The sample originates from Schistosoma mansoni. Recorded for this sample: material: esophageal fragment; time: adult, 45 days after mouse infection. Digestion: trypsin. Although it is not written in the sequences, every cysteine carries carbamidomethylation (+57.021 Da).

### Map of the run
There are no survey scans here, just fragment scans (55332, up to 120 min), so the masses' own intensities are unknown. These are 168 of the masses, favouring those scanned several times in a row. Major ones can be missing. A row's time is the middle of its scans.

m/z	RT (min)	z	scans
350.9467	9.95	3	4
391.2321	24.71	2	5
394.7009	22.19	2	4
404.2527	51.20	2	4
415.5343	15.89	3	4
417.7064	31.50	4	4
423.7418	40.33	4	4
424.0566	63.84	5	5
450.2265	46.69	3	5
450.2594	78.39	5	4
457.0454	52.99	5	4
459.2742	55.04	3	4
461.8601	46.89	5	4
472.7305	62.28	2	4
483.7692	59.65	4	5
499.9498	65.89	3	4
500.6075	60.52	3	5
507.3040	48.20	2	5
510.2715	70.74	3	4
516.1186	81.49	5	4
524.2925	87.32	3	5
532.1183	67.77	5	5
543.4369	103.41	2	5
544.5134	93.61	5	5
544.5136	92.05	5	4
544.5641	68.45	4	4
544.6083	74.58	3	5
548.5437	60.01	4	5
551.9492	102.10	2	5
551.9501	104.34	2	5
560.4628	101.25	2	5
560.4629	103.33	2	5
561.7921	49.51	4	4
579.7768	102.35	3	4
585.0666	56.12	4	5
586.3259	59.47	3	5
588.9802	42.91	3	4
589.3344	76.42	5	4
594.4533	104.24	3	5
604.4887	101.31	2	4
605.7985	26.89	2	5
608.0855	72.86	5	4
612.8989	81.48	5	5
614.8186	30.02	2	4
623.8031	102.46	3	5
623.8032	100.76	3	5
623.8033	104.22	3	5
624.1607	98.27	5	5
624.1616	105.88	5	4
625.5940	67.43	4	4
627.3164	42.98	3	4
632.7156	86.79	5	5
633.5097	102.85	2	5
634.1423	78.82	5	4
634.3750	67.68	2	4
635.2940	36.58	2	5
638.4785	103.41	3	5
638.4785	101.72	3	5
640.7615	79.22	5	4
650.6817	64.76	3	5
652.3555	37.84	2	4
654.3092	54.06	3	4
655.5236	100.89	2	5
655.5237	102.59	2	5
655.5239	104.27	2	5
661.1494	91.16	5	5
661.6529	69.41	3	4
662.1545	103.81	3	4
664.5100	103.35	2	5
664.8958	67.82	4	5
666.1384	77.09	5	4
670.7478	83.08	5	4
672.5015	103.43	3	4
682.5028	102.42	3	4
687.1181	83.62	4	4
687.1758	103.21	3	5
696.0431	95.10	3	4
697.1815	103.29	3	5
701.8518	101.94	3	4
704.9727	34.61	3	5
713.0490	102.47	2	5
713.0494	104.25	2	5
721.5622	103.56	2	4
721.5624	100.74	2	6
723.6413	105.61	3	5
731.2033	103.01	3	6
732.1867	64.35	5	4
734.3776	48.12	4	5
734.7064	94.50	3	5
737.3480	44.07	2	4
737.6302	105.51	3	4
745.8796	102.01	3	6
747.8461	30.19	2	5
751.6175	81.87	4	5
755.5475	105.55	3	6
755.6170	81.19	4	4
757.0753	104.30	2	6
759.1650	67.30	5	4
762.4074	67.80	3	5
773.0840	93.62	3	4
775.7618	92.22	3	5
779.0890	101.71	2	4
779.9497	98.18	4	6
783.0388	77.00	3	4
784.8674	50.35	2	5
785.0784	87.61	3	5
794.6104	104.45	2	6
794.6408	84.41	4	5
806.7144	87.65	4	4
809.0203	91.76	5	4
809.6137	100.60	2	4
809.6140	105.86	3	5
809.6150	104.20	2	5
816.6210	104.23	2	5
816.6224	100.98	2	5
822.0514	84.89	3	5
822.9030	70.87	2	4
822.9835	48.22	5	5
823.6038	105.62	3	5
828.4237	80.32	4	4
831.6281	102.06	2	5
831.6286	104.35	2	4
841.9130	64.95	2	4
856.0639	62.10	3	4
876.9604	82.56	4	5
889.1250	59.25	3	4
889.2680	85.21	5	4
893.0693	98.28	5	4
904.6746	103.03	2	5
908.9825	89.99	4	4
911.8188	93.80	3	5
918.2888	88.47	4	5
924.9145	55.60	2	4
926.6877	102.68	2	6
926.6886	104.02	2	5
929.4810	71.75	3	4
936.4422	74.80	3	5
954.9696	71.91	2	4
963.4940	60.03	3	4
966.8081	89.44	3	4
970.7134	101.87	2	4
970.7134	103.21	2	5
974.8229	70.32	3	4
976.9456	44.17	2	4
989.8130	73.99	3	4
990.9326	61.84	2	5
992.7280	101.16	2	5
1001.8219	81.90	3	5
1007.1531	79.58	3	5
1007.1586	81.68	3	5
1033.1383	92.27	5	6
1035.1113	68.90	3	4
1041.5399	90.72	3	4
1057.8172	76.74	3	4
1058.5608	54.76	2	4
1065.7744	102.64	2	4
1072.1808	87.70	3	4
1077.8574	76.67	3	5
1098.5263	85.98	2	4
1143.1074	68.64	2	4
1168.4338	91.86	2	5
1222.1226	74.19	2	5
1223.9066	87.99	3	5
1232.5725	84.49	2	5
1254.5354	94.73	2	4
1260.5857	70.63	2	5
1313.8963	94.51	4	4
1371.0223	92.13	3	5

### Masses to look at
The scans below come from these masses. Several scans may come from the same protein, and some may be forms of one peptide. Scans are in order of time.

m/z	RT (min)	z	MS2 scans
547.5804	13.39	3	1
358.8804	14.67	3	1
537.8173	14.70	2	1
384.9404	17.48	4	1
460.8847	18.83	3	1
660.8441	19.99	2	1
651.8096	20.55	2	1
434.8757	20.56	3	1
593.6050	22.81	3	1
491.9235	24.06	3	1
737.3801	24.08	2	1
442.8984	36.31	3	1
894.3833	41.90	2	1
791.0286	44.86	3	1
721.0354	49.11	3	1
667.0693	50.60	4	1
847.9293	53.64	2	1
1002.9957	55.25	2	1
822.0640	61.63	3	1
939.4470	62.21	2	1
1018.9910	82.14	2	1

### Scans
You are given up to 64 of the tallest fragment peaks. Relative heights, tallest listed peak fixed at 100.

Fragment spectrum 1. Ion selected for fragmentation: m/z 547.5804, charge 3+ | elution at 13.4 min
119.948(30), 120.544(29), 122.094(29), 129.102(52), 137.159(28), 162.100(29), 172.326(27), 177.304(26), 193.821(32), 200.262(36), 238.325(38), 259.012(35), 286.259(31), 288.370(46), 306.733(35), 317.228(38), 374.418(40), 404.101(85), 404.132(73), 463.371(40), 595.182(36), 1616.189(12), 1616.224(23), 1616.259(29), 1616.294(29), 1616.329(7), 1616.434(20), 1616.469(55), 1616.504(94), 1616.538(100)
Ions assigned: -
Match: unknown

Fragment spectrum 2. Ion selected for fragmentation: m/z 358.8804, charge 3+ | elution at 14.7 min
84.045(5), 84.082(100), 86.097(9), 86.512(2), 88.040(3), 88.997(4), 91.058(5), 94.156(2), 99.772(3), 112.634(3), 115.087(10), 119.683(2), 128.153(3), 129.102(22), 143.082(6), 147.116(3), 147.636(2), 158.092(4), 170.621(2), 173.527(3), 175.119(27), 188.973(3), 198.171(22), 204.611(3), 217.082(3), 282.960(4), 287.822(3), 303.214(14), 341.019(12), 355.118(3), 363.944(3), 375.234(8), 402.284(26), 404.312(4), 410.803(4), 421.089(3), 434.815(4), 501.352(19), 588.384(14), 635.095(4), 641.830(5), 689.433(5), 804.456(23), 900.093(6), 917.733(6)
Ions assigned: 175.119 [y1], 303.214 [y2], 402.284 [y3], 501.352 [y4], 588.384 [y5], 689.433 [y6], 804.456 [y7], 158.092 [y1-NH3], 84.082 [K-NH3 immonium], 88.040 [D immonium]
Match: KAADTSVVKR
Est. probability: 0.99
Source protein: LIM zinc-binding domain-containing protein (A0A3Q0KKZ5)

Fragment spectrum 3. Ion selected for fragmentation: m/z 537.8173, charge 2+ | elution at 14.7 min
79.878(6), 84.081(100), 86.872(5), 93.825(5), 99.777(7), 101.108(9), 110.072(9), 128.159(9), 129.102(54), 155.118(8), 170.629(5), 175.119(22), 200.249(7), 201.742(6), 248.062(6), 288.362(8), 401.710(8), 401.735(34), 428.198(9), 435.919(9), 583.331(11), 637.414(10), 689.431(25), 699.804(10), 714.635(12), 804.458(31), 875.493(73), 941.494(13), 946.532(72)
The same neutral mass as scan 2, in a different charge state and at about the same time. The peaks in common include scan 2's y1, y6 and y7.
Ions assigned: 175.119 [y1], 689.431 [y6], 804.458 [y7], 875.493 [y8], 946.532 [y9], 101.108 [a1], 84.081 [K-NH3 immonium]
Match: KAADTSVVKR
Est. probability: 0.99
Source protein: LIM zinc-binding domain-containing protein (A0A3Q0KKZ5)

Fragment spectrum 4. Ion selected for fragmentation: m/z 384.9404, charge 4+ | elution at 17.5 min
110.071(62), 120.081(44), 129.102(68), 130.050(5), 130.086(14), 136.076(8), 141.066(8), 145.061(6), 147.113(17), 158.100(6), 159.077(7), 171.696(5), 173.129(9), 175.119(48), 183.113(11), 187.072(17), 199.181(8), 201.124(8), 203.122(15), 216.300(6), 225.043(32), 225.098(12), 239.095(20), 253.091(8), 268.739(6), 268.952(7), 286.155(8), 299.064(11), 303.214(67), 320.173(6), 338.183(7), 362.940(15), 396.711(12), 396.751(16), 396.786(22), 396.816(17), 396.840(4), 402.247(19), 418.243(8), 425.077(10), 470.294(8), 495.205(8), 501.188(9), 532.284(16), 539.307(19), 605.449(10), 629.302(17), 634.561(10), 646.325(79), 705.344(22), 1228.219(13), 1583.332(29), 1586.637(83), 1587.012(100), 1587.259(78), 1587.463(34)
Ions assigned: 175.119 [y1], 303.214 [y2], 418.243 [y3], 532.284 [y4], 646.325 [y5], 629.302 [y5-NH3], 120.081 [F immonium]
Match: NKFESGEVNNDKR
Est. probability: 0.90
Source protein: LIM zinc-binding domain-containing protein (A0A3Q0KKZ5)

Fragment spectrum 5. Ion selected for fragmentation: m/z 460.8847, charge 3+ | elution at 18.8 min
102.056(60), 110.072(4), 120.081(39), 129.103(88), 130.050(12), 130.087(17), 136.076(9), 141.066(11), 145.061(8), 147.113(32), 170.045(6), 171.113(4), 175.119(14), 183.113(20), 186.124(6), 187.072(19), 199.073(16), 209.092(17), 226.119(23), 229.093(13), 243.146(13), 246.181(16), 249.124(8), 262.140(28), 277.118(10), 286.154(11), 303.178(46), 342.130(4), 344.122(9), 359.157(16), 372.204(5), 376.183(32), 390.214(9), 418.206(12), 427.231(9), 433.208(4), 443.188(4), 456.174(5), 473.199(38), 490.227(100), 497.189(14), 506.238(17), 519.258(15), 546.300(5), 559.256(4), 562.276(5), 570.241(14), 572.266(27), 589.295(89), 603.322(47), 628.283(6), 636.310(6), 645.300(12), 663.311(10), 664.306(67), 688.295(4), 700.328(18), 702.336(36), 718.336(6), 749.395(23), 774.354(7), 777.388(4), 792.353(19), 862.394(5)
Against scan 4, the neutral mass is about 156.10 Da lighter. Shifted by that mass: that scan's y2 to 147.113 (y1 here), y3 to 262.140 (y2 here), y4 to 376.183 (y3 here), y5 to 490.227 (y4 here).
Ions assigned: 147.113 [y1], 262.140 [y2], 376.183 [y3], 490.227 [y4], 589.295 [y5], 718.336 [y6], 862.394 [y8], 243.146 [b2], 390.214 [b3], 519.258 [b4], 663.311 [b6], 792.353 [b7], 129.103 [y1-H2O], 130.087 [y1-NH3], 359.157 [y3-NH3], 473.199 [y4-NH3], 572.266 [y5-NH3], 700.328 [y6-H2O], 226.119 [b2-NH3], 372.204 [b3-H2O], 645.300 [b6-H2O], 145.061 [internal SG], 187.072 [internal GE], 229.093 [internal NN], 249.124 [internal FE-CO], 277.118 [internal FE], 344.122 [internal NND], 443.188 [internal VNND], 102.056 [E immonium], 120.081 [F immonium]
Match: NKFESGEVNNDK
Est. probability: 0.99
Source protein: LIM zinc-binding domain-containing protein (A0A3Q0KKZ5)

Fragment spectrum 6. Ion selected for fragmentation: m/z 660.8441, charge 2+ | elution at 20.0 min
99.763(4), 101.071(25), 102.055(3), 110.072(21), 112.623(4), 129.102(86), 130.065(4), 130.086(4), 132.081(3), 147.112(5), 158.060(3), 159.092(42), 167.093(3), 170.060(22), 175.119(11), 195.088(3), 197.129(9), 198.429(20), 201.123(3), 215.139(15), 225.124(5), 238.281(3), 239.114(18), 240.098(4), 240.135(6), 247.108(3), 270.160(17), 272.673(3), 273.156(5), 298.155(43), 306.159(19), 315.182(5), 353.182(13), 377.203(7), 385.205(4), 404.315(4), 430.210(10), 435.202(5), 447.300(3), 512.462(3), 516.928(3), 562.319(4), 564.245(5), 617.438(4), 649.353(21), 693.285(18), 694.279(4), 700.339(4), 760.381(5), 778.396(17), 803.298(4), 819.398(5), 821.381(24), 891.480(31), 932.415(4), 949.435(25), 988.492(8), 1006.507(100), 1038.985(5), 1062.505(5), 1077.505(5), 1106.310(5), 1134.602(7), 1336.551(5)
Ions assigned: 147.112 [y1], 377.203 [y3], 562.319 [y5], 649.353 [y6], 778.396 [y7], 891.480 [y8], 1006.507 [y9], 1134.602 [y10], 315.182 [b2], 430.210 [b3], 129.102 [y1-H2O], 130.086 [y1-NH3], 760.381 [y7-H2O], 988.492 [y9-H2O], 298.155 [b2-NH3], 273.156 [internal SGK], 102.055 [E immonium], 159.092 [W immonium]
Match: WKDIESGKTEK
Est. probability: 0.99
Source protein: LIM zinc-binding domain-containing protein (A0A3Q0KKZ5)

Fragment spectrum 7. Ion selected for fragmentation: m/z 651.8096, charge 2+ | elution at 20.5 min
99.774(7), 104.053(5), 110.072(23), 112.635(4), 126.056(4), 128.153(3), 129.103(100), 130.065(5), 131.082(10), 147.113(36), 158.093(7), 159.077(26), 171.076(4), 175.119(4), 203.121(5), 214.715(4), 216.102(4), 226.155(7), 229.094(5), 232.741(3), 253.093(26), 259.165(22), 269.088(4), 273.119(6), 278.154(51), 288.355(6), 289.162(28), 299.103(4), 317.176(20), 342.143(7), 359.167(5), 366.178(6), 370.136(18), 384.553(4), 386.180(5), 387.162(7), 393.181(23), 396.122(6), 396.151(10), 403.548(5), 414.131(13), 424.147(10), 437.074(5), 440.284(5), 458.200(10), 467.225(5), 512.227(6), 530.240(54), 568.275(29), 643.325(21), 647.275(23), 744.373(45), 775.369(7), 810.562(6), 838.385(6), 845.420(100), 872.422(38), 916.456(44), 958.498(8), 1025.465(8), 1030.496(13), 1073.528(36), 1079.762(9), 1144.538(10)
Ions assigned: 147.113 [y1], 278.154 [y2], 393.181 [y3], 530.240 [y4], 643.325 [y5], 744.373 [y6], 845.420 [y7], 916.456 [y8], 1030.496 [y9], 1144.538 [y10], 159.077 [b2], 273.119 [b3], 387.162 [b4], 458.200 [b5], 1025.465 [b10], 129.103 [y1-H2O], 512.227 [y4-H2O], 370.136 [b4-NH3], 131.082 [a2], 359.167 [a4], 229.094 [internal NN], 253.093 [internal HD], 366.178 [internal LHD], 467.225 [internal TLHD], 104.053 [M immonium], 110.072 [H immonium]
Match: TGNNATTLHDMK
Est. probability: 0.99
Source protein: LIM zinc-binding domain-containing protein (A0A3Q0KKZ5)

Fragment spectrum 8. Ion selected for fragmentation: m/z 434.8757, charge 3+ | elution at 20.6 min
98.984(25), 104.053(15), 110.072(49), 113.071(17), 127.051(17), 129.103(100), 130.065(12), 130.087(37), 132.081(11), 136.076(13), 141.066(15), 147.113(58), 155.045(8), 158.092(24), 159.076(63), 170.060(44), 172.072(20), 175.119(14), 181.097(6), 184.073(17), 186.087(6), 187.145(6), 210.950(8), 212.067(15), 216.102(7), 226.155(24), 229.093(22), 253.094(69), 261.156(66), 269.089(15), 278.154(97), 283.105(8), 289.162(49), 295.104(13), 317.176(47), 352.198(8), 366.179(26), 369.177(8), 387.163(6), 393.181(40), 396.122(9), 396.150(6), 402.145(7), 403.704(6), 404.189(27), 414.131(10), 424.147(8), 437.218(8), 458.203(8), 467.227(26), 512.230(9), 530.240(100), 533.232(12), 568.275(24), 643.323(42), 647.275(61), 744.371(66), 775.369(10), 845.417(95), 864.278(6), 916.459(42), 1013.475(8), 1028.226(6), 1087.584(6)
Same neutral mass as scan 7, in a different charge state and at about the same time. The peaks in common include that scan's y1, y2, y3, y4, y5, y6, y7 and y8.
Ions assigned: 147.113 [y1], 278.154 [y2], 393.181 [y3], 530.240 [y4], 643.323 [y5], 744.371 [y6], 845.417 [y7], 916.459 [y8], 159.076 [b2], 387.163 [b4], 458.203 [b5], 129.103 [y1-H2O], 130.087 [y1-NH3], 512.230 [y4-H2O], 1013.475 [y9-NH3], 141.066 [b2-H2O], 158.092 [internal NA-CO], 172.072 [internal GN], 186.087 [internal NA], 229.093 [internal NN], 253.094 [internal HD], 352.198 [internal TLH], 366.179 [internal LHD], 467.227 [internal TLHD], 104.053 [M immonium], 110.072 [H immonium]
Match: TGNNATTLHDMK
Est. probability: 0.99
Source protein: LIM zinc-binding domain-containing protein (A0A3Q0KKZ5)

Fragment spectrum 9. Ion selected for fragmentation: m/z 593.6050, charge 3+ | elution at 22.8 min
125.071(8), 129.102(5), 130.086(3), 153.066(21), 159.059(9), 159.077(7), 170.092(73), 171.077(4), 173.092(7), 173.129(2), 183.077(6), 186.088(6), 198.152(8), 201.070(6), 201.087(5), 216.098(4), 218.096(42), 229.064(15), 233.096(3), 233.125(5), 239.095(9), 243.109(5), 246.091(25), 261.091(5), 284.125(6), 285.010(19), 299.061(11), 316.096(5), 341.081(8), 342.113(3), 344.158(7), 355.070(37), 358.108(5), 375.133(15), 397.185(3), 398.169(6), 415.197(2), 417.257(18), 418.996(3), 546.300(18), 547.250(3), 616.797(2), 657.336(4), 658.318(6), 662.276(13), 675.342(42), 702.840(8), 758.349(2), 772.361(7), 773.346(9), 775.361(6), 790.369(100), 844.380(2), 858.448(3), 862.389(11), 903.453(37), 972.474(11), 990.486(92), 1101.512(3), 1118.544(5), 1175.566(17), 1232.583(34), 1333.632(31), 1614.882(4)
Ions assigned: 417.257 [y3], 546.300 [y4], 675.342 [y5], 790.369 [y6], 903.453 [y7], 990.486 [y8], 1118.544 [y9], 1175.566 [y10], 1232.583 [y11], 616.797 [y11^2+], 1333.632 [y12], 702.840 [y13^2+], 246.091 [b2], 375.133 [b3], 129.102 [y1-H2O], 130.086 [y1-NH3], 657.336 [y5-H2O], 658.318 [y5-NH3], 772.361 [y6-H2O], 773.346 [y6-NH3], 972.474 [y8-H2O], 1101.512 [y9-NH3], 758.349 [y14-H2O^2+], 229.064 [b2-NH3], 358.108 [b3-NH3], 218.096 [a2], 159.077 [internal TG], 173.092 [internal AT], 183.077 [internal EA-H2O], 186.088 [internal GQ], 201.087 [internal EA], 216.098 [internal QS], 233.096 [internal ME-CO], 243.109 [internal GGQ], 261.091 [internal ME], 344.158 [internal TGGQ]
Match: NMEATGGQSIDEENRK
Est. probability: 0.99
Source protein: LIM zinc-binding domain-containing protein (A0A3Q0KKZ5)

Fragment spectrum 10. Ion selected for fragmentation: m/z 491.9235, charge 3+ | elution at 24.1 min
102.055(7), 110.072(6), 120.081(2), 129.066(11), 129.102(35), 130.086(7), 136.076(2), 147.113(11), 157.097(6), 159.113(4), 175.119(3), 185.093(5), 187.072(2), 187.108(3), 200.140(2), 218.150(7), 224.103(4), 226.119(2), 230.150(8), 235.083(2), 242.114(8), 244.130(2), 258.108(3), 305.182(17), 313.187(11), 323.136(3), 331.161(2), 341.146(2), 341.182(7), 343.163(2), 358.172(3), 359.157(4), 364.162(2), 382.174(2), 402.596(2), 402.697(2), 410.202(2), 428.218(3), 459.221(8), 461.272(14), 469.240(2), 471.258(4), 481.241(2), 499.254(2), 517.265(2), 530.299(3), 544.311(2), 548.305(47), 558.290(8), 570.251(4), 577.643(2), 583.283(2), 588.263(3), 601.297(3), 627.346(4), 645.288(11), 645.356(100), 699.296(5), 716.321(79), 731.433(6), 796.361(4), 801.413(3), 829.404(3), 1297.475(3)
Ions assigned: 147.113 [y1], 218.150 [y2], 305.182 [y3], 461.272 [y5], 548.305 [y6], 645.356 [y7], 129.066 [b2], 258.108 [b3], 359.157 [b4], 244.130 [b5^2+], 601.297 [b6], 716.321 [b7], 829.404 [b8], 129.102 [y1-H2O], 130.086 [y1-NH3], 200.140 [y2-H2O], 530.299 [y6-H2O], 627.346 [y7-H2O], 341.146 [b4-H2O], 469.240 [b5-H2O], 583.283 [b6-H2O], 699.296 [b7-NH3], 331.161 [a4], 801.413 [a8], 157.097 [internal GV], 159.113 [internal VS-CO], 185.093 [internal PS], 187.072 [internal GE], 187.108 [internal VS], 224.103 [internal PSG-H2O], 230.150 [internal TK], 242.114 [internal PSG], 341.182 [internal PSGV], 343.163 [internal NDL], 358.172 [internal KND], 428.218 [internal PSGVS], 459.221 [internal TKND], 471.258 [internal KNDL], 499.254 [internal PSGVSA], 102.055 [E immonium]
Match: AGETKNDLPSGVSAK
Est. probability: 0.99
Source protein: LIM zinc-binding domain-containing protein (A0A3Q0KKZ5)

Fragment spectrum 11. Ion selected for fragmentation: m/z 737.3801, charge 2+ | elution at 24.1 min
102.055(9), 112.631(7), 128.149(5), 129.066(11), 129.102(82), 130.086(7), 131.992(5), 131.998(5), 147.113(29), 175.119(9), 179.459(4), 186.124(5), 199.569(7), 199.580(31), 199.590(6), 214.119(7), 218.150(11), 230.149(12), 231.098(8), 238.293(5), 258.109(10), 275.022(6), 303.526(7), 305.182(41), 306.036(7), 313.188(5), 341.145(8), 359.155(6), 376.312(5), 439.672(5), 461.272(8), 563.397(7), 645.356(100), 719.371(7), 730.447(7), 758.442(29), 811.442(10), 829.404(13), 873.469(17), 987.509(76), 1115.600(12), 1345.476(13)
Same neutral mass as scan 10, at another charge and at about the same time. The peaks in common include that scan's b3, b4, b8, y1, y2, y3, y5 and y7.
Ions assigned: 147.113 [y1], 218.150 [y2], 305.182 [y3], 461.272 [y5], 645.356 [y7], 758.442 [y8], 873.469 [y9], 987.509 [y10], 1115.600 [y11], 129.066 [b2], 258.109 [b3], 359.155 [b4], 829.404 [b8], 129.102 [y1-H2O], 130.086 [y1-NH3], 341.145 [b4-H2O], 230.149 [internal TK], 231.098 [internal ET], 102.055 [E immonium]
Match: AGETKNDLPSGVSAK
Est. probability: 0.99
Source protein: LIM zinc-binding domain-containing protein (A0A3Q0KKZ5)

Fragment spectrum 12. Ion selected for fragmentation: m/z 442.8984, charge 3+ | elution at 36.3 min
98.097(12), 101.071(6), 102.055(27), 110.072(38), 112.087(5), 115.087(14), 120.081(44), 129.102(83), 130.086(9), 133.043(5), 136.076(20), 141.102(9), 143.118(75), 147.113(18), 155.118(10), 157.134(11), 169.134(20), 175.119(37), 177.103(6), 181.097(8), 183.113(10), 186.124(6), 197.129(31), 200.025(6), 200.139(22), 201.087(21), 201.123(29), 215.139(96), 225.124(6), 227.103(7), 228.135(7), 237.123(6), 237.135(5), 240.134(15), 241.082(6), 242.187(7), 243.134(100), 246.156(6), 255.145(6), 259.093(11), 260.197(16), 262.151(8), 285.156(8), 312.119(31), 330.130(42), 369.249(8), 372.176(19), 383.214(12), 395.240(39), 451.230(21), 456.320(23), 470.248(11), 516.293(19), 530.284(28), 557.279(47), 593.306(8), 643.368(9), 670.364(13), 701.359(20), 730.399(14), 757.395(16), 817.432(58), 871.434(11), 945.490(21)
Ions assigned: 175.119 [y1], 470.248 [y4], 557.279 [y5], 670.364 [y6], 757.395 [y7], 871.434 [y8], 228.135 [b2], 200.139 [a2], 110.072 [H immonium], 112.087 [R-NH3 immonium]
Match: NIDINSLSASHR
Est. probability: 0.90
Source protein: Proteasome-associated protein ECM29 homolog (A0A3Q0KBX2)

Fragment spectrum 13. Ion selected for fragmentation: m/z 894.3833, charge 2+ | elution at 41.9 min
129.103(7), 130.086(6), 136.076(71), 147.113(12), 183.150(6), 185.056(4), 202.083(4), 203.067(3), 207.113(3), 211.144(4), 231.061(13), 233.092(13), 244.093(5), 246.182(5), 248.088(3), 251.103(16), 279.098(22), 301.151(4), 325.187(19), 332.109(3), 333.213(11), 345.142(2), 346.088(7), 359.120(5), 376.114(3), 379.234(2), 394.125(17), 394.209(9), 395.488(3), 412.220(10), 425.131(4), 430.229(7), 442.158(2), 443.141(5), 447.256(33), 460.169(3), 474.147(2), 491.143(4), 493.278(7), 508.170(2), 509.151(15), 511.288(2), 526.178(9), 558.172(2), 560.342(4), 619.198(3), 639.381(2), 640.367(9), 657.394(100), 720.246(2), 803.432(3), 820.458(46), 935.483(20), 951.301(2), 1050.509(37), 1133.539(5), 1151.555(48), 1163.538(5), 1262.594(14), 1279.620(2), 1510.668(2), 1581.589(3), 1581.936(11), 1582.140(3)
Ions assigned: 147.113 [y1], 246.182 [y2], 333.213 [y3], 447.256 [y4], 560.342 [y5], 657.394 [y6], 820.458 [y7], 935.483 [y8], 1050.509 [y9], 1151.555 [y10], 1279.620 [y11], 279.098 [b2], 394.125 [b3], 509.151 [b4], 129.103 [y1-H2O], 130.086 [y1-NH3], 430.229 [y4-NH3], 639.381 [y6-H2O], 640.367 [y6-NH3], 803.432 [y7-NH3], 1133.539 [y10-H2O], 1262.594 [y11-NH3], 376.114 [b3-H2O], 491.143 [b4-H2O], 619.198 [b5-H2O], 720.246 [b6-H2O], 251.103 [a2], 183.150 [internal PI-CO], 202.083 [internal NS], 203.067 [internal DD-CO], 211.144 [internal PI], 231.061 [internal DD], 244.093 [internal DQ], 301.151 [internal NSV], 325.187 [internal PIN], 332.109 [internal TDD], 345.142 [internal DQT], 346.088 [internal DDD], 359.120 [internal DDQ], 412.220 [internal PINS], 460.169 [internal DDQT], 474.147 [internal DDDQ], 511.288 [internal PINSV], 136.076 [Y immonium]
Match: YDDDQTDDYPINSVK
Est. probability: 0.99
Source protein: LIM zinc-binding domain-containing protein (A0A3Q0KKZ5)

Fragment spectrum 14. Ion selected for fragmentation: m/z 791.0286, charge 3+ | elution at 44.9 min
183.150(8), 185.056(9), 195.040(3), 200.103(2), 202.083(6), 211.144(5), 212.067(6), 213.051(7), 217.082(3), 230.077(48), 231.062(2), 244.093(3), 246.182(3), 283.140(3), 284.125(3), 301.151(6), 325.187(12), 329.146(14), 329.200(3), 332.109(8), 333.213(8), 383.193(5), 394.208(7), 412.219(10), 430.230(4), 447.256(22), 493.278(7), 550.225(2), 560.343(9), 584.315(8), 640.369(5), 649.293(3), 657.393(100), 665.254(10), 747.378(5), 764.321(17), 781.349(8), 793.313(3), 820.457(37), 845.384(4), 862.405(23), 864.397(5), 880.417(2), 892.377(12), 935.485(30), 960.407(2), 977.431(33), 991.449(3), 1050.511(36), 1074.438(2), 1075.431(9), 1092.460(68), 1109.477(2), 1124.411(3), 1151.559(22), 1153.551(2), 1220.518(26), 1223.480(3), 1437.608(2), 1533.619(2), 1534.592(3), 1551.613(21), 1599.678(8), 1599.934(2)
Against scan 13, the neutral mass is about 583.31 Da heavier. Shared peaks include scan 13's y3, y4, y5, y6, y7, y8, y9 and y10. Moved by the same mass: scan 13's b2 to 862.405 (b7 here), b3 to 977.431 (b8 here), b4 to 1092.460 (b9 here).
Ions assigned: 246.182 [y2], 333.213 [y3], 447.256 [y4], 560.343 [y5], 657.393 [y6], 329.200 [y6^2+], 820.457 [y7], 935.485 [y8], 1050.511 [y9], 1151.559 [y10], 230.077 [b2], 329.146 [b3], 584.315 [b5], 747.378 [b6], 862.405 [b7], 977.431 [b8], 1092.460 [b9], 1220.518 [b10], 1551.613 [b13], 430.230 [y4-NH3], 640.369 [y6-NH3], 212.067 [b2-H2O], 213.051 [b2-NH3], 845.384 [b7-NH3], 960.407 [b8-NH3], 1075.431 [b9-NH3], 1533.619 [b13-H2O], 1534.592 [b13-NH3], 202.083 [a2], 301.151 [a3], 183.150 [internal PI-CO], 211.144 [internal PI], 217.082 [internal TD], 231.062 [internal DD], 244.093 [internal DQ], 325.187 [internal PIN], 332.109 [internal TDD], 412.219 [internal PINS], 550.225 [internal RYDD]
Match: DNVVRYDDDQTDDYPINSVK
Est. probability: 0.99
Source protein: LIM zinc-binding domain-containing protein (A0A3Q0KKZ5)

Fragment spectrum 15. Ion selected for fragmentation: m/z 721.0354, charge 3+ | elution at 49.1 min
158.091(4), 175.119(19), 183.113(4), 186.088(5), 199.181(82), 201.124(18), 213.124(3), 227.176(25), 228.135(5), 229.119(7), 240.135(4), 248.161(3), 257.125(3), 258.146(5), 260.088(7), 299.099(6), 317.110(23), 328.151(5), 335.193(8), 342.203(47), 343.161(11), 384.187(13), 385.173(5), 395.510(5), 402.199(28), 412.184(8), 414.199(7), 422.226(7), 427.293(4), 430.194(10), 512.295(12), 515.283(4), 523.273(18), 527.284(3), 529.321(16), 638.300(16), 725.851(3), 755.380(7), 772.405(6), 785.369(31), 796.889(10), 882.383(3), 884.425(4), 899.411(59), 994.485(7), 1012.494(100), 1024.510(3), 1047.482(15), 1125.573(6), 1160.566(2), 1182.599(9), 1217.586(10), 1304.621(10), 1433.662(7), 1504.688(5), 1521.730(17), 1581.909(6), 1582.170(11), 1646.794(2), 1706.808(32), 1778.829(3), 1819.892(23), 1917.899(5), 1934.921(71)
Ions assigned: 175.119 [y1], 529.321 [y4], 772.405 [y6], 725.851 [y12^2+], 1521.730 [y13], 796.889 [y14^2+], 1706.808 [y15], 1819.892 [y16], 1934.921 [y17], 1024.510 [y18^2+], 227.176 [b2], 342.203 [b3], 158.091 [y1-NH3], 512.295 [y4-NH3], 755.380 [y6-NH3], 884.425 [y7-NH3], 1047.482 [y8-NH3], 1160.566 [y9-NH3], 1217.586 [y10-NH3], 1304.621 [y11-NH3], 1433.662 [y12-NH3], 1917.899 [y17-NH3], 199.181 [a2], 186.088 [internal NA], 201.124 [internal ID-CO], 228.135 [internal IN], 229.119 [internal ID], 240.135 [internal SGI-H2O], 257.125 [internal NAA], 258.146 [internal SGI], 328.151 [internal EPT], 343.161 [internal DIN], 414.199 [internal DINA]
Match: LIDINAAESGIYENEPTRR
Est. probability: 0.99
Source protein: LIM zinc-binding domain-containing protein (A0A3Q0KKZ5)
Likely co-fragmented peptide: SGDGILNFDTSSTK, 2+, precursor 721.35. Ions: 248.161 [y2], 260.088 [b3], 317.110 [b4], 335.193 [y3], 422.226 [y4], 430.194 [b5], 523.273 [y5], 638.300 [y6], 785.369 [y7], 899.411 [y8], 1012.494 [y9], 1125.573 [y10], 1182.599 [y11]

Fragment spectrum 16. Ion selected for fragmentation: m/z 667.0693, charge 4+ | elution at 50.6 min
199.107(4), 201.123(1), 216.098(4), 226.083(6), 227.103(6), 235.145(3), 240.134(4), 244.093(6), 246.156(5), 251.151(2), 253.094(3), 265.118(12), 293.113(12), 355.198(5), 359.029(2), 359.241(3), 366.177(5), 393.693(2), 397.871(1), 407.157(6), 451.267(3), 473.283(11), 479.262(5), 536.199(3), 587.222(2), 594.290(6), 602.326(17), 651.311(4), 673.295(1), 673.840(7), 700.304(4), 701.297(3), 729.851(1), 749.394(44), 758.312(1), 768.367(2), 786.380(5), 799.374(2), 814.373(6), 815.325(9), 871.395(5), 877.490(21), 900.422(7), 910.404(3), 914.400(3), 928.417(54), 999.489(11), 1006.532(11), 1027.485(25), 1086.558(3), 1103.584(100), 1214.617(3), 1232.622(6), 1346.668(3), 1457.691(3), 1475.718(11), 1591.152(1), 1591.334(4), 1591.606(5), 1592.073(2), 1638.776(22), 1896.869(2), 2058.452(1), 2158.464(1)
Ions assigned: 246.156 [y2], 359.241 [y3], 473.283 [y4], 602.326 [y5], 749.394 [y6], 877.490 [y7], 1006.532 [y8], 1103.584 [y9], 1232.622 [y10], 1346.668 [y11], 673.840 [y11^2+], 1475.718 [y12], 1638.776 [y13], 479.262 [b4], 240.134 [b4^2+], 594.290 [b5], 651.311 [b6], 814.373 [b7], 871.395 [b8], 928.417 [b9], 1027.485 [b10], 1086.558 [y9-NH3], 1214.617 [y10-H2O], 1457.691 [y12-H2O], 729.851 [y12-NH3^2+], 910.404 [b9-H2O], 201.123 [a2], 451.267 [a4], 786.380 [a7], 900.422 [a9], 999.489 [a10], 199.107 [internal EP-CO], 216.098 [internal EN-CO], 226.083 [internal EN-H2O], 227.103 [internal EP], 244.093 [internal EN], 251.151 [internal IH], 253.094 [internal HD], 265.118 [internal YE-CO], 293.113 [internal YE], 355.198 [internal PEK], 366.177 [internal DIH], 407.157 [internal YEN], 536.199 [internal YENE]
Match: LDIHDGYGGVYENEPEKFENIAR
Est. probability: 0.98
Source protein: LIM zinc-binding domain-containing protein (A0A3Q0KKZ5)

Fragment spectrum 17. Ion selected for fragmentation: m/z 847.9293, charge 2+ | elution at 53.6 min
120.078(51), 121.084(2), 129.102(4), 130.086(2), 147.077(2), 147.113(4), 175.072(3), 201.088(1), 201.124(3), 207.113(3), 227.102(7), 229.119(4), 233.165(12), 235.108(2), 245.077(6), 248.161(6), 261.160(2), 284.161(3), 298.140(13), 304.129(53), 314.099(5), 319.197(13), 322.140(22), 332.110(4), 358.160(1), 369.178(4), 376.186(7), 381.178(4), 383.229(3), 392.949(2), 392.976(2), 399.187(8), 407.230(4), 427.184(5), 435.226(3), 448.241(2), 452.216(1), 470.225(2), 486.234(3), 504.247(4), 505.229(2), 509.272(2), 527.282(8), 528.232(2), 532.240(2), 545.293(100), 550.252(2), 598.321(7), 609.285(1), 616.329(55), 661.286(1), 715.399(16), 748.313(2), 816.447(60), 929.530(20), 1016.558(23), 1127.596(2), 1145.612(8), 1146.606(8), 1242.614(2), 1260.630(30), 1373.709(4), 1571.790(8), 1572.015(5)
Ions assigned: 147.113 [y1], 248.161 [y2], 319.197 [y3], 448.241 [y4], 545.293 [y5], 616.329 [y6], 715.399 [y7], 816.447 [y8], 929.530 [y9], 1016.558 [y10], 1145.612 [y11], 1260.630 [y12], 1373.709 [y13], 175.072 [b2], 322.140 [b3], 435.226 [b4], 550.252 [b5], 129.102 [y1-H2O], 130.086 [y1-NH3], 527.282 [y5-H2O], 598.321 [y6-H2O], 1127.596 [y11-H2O], 1242.614 [y12-H2O], 304.129 [b3-H2O], 532.240 [b5-H2O], 661.286 [b6-H2O], 748.313 [b7-H2O], 147.077 [a2], 407.230 [a4], 201.088 [internal EA], 201.124 [internal SI], 207.113 [internal SF-CO], 227.102 [internal PE], 229.119 [internal ID], 233.165 [internal FI-CO], 235.108 [internal SF], 245.077 [internal DE], 261.160 [internal FI], 298.140 [internal APE], 314.099 [internal DES-H2O], 332.110 [internal DES], 358.160 [internal IDE], 369.178 [internal APEA], 376.186 [internal FID], 399.187 [internal PEAT], 505.229 [internal FIDE], 1146.606 [y11 iso1]
Match: SSFIDESITVAPEATK
Est. probability: 0.99
Source protein: LIM zinc-binding domain-containing protein (A0A3Q0KKZ5)

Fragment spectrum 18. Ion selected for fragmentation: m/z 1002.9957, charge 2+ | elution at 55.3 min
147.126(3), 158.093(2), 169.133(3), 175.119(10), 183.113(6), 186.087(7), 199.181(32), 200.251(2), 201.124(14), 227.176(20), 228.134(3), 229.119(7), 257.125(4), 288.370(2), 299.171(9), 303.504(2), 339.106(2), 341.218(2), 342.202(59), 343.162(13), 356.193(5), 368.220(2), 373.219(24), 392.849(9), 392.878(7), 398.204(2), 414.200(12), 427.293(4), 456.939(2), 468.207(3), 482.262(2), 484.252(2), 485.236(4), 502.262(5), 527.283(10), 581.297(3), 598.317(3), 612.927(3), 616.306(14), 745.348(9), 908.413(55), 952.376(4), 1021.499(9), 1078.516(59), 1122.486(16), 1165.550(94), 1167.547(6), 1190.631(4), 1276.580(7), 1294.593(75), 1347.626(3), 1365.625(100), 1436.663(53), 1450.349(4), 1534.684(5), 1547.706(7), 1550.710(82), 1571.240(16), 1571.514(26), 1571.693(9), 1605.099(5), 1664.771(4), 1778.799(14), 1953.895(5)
Compared with scan 15, this peptide measures about 156.11 Da lighter. Shared peaks include that scan's b2, b3 and y1. Moved by the same mass: scan 15's y4 to 373.219 (y3 here), y6 to 616.306 (y5 here), y13 to 1365.625 (y12 here), y15 to 1550.710 (y14 here).
Ions assigned: 175.119 [y1], 373.219 [y3], 502.262 [y4], 616.306 [y5], 745.348 [y6], 908.413 [y7], 1021.499 [y8], 1078.516 [y9], 1165.550 [y10], 1294.593 [y11], 1365.625 [y12], 1436.663 [y13], 1550.710 [y14], 227.176 [b2], 342.202 [b3], 158.093 [y1-NH3], 356.193 [y3-NH3], 484.252 [y4-H2O], 485.236 [y4-NH3], 1276.580 [y11-H2O], 1347.626 [y12-H2O], 199.181 [a2], 186.087 [internal NA], 201.124 [internal ID-CO], 228.134 [internal IN], 229.119 [internal ID], 257.125 [internal NAA], 299.171 [internal INA], 343.162 [internal DIN], 414.200 [internal DINA]
Match: LIDINAAESGIYENEPTR
Est. probability: 0.99
Source protein: LIM zinc-binding domain-containing protein (A0A3Q0KKZ5)

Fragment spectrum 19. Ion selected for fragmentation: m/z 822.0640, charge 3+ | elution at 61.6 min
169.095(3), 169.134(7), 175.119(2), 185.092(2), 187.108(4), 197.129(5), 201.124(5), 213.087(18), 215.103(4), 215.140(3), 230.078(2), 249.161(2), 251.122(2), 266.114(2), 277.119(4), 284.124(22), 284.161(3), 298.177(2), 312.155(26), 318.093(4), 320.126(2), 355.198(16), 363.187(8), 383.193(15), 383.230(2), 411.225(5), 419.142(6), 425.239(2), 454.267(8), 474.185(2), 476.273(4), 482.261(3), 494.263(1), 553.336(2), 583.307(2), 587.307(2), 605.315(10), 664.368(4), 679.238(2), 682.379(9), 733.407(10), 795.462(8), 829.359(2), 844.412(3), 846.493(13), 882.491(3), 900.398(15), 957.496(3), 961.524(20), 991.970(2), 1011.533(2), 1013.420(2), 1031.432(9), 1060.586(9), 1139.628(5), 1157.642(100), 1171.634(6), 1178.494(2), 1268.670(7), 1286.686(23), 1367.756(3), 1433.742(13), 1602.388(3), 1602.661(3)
Ions assigned: 363.187 [y3], 476.273 [y4], 605.315 [y5], 733.407 [y6], 846.493 [y7], 961.524 [y8], 1060.586 [y9], 1157.642 [y10], 1286.686 [y11], 1433.742 [y12], 991.970 [y17^2+], 169.095 [b2], 284.124 [b3], 383.193 [b4], 482.261 [b5], 583.307 [b6], 900.398 [b9], 1031.432 [b10], 1178.494 [b11], 587.307 [y5-H2O], 1139.628 [y10-H2O], 1268.670 [y11-H2O], 266.114 [b3-H2O], 1013.420 [b10-H2O], 355.198 [a4], 454.267 [a5], 169.134 [internal PV-CO], 185.092 [internal PD-CO], 187.108 [internal DV-CO], 197.129 [internal PV], 201.124 [internal VT], 213.087 [internal PD], 215.103 [internal DV], 277.119 [internal FE], 312.155 [internal PDV], 318.093 [internal SDD], 411.225 [internal PDVV], 419.142 [internal TSDD], 425.239 [internal PVDL], 553.336 [internal PVDLK], 682.379 [internal PVDLKE]
Match: APDVVTSDDMFEPVDLKEISEK
Est. probability: 0.99
Source protein: LIM zinc-binding domain-containing protein (A0A3Q0KKZ5)

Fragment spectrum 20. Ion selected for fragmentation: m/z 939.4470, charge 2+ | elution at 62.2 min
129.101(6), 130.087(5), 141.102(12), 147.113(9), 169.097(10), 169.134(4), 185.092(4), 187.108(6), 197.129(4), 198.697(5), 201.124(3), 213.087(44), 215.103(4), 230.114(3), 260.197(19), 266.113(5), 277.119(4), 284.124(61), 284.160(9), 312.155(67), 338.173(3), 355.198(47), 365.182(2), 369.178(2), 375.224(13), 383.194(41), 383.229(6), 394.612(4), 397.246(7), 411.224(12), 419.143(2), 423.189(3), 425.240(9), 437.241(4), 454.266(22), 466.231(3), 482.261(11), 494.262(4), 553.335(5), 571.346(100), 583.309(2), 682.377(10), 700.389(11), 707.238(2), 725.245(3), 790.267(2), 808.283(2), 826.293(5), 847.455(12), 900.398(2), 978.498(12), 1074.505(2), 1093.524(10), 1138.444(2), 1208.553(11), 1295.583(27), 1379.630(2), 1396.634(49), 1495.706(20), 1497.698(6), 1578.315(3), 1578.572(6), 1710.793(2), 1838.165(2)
Against scan 19, this peptide measures about 586.29 Da lighter. Shared peaks include that scan's b2, b3, b4, b5, b6 and b9. Moved by the same mass: scan 19's y6 to 147.113 (y1 here), y7 to 260.197 (y2 here), y8 to 375.224 (y3 here), y10 to 571.346 (y5 here), y11 to 700.389 (y6 here).
Ions assigned: 147.113 [y1], 260.197 [y2], 375.224 [y3], 571.346 [y5], 700.389 [y6], 847.455 [y7], 978.498 [y8], 1093.524 [y9], 1208.553 [y10], 1295.583 [y11], 1396.634 [y12], 1495.706 [y13], 169.097 [b2], 284.124 [b3], 383.194 [b4], 482.261 [b5], 583.309 [b6], 900.398 [b9], 129.101 [y1-H2O], 130.087 [y1-NH3], 553.335 [y5-H2O], 682.377 [y6-H2O], 266.113 [b3-H2O], 365.182 [b4-H2O], 141.102 [a2], 355.198 [a4], 454.266 [a5], 169.134 [internal PV-CO], 185.092 [internal PD-CO], 187.108 [internal DV-CO], 197.129 [internal PV], 201.124 [internal VT], 213.087 [internal PD], 215.103 [internal DV], 277.119 [internal FE], 312.155 [internal PDV], 411.224 [internal PDVV], 419.143 [internal TSDD], 425.240 [internal PVDL]
Match: APDVVTSDDMFEPVDLK
Est. probability: 0.99
Source protein: LIM zinc-binding domain-containing protein (A0A3Q0KKZ5)

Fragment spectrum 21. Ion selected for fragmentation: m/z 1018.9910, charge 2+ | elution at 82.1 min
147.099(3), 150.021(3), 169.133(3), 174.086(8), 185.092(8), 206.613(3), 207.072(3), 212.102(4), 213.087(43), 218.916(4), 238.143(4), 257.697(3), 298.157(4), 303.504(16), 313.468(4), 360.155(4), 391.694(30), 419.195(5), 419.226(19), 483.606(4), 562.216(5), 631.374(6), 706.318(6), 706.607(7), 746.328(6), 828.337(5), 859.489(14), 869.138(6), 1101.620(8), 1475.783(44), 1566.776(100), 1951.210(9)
Ions assigned: 419.226 [y4], 631.374 [y6], 859.489 [y8], 1101.620 [y10], 1475.783 [y13], 562.216 [b5], 360.155 [internal PDF]
Match: DSPDFPNYLEEVLVGNTK
Est. probability: 0.90
Source protein: Proteasome-associated protein ECM29 homolog (A0A3Q0KBX2)

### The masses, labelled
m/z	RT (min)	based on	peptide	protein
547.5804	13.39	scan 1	not assigned	-
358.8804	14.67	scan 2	KAADTSVVKR	LIM zinc-binding domain-containing protein (A0A3Q0KKZ5)
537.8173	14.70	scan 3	KAADTSVVKR	LIM zinc-binding domain-containing protein (A0A3Q0KKZ5)
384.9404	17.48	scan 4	NKFESGEVNNDKR	LIM zinc-binding domain-containing protein (A0A3Q0KKZ5)
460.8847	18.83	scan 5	NKFESGEVNNDK	LIM zinc-binding domain-containing protein (A0A3Q0KKZ5)
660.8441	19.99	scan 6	WKDIESGKTEK	LIM zinc-binding domain-containing protein (A0A3Q0KKZ5)
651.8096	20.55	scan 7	TGNNATTLHDMK	LIM zinc-binding domain-containing protein (A0A3Q0KKZ5)
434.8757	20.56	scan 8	TGNNATTLHDMK	LIM zinc-binding domain-containing protein (A0A3Q0KKZ5)
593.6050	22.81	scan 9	NMEATGGQSIDEENRK	LIM zinc-binding domain-containing protein (A0A3Q0KKZ5)
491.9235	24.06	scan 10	AGETKNDLPSGVSAK	LIM zinc-binding domain-containing protein (A0A3Q0KKZ5)
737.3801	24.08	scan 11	AGETKNDLPSGVSAK	LIM zinc-binding domain-containing protein (A0A3Q0KKZ5)
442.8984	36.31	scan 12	NIDINSLSASHR	Proteasome-associated protein ECM29 homolog (A0A3Q0KBX2)
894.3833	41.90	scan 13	YDDDQTDDYPINSVK	LIM zinc-binding domain-containing protein (A0A3Q0KKZ5)
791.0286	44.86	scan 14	DNVVRYDDDQTDDYPINSVK	LIM zinc-binding domain-containing protein (A0A3Q0KKZ5)
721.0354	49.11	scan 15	LIDINAAESGIYENEPTRR	LIM zinc-binding domain-containing protein (A0A3Q0KKZ5)
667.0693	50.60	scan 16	LDIHDGYGGVYENEPEKFENIAR	LIM zinc-binding domain-containing protein (A0A3Q0KKZ5)
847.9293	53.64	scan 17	SSFIDESITVAPEATK	LIM zinc-binding domain-containing protein (A0A3Q0KKZ5)
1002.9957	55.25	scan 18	LIDINAAESGIYENEPTR	LIM zinc-binding domain-containing protein (A0A3Q0KKZ5)
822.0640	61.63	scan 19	APDVVTSDDMFEPVDLKEISEK	LIM zinc-binding domain-containing protein (A0A3Q0KKZ5)
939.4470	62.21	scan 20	APDVVTSDDMFEPVDLK	LIM zinc-binding domain-containing protein (A0A3Q0KKZ5)
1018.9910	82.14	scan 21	DSPDFPNYLEEVLVGNTK	Proteasome-associated protein ECM29 homolog (A0A3Q0KBX2)

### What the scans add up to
- Scans 2, 3, 4, 5, 6, 7, 8, 9, 10, 11, 13, 14, 15, 16, 17, 18, 19 and 20: 15 peptides of LIM zinc-binding domain-containing protein (A0A3Q0KKZ5). These scans cover residues 6-17, 68-80, 144-165, 175-190, 192-207, 213-223, 232-269, 278-287 and 292-330 of its 445 residues.
- Scans 12 and 21: 2 peptides of Proteasome-associated protein ECM29 homolog (A0A3Q0KBX2). These scans cover residues 767-784 and 2049-2060 of its 2609 residues.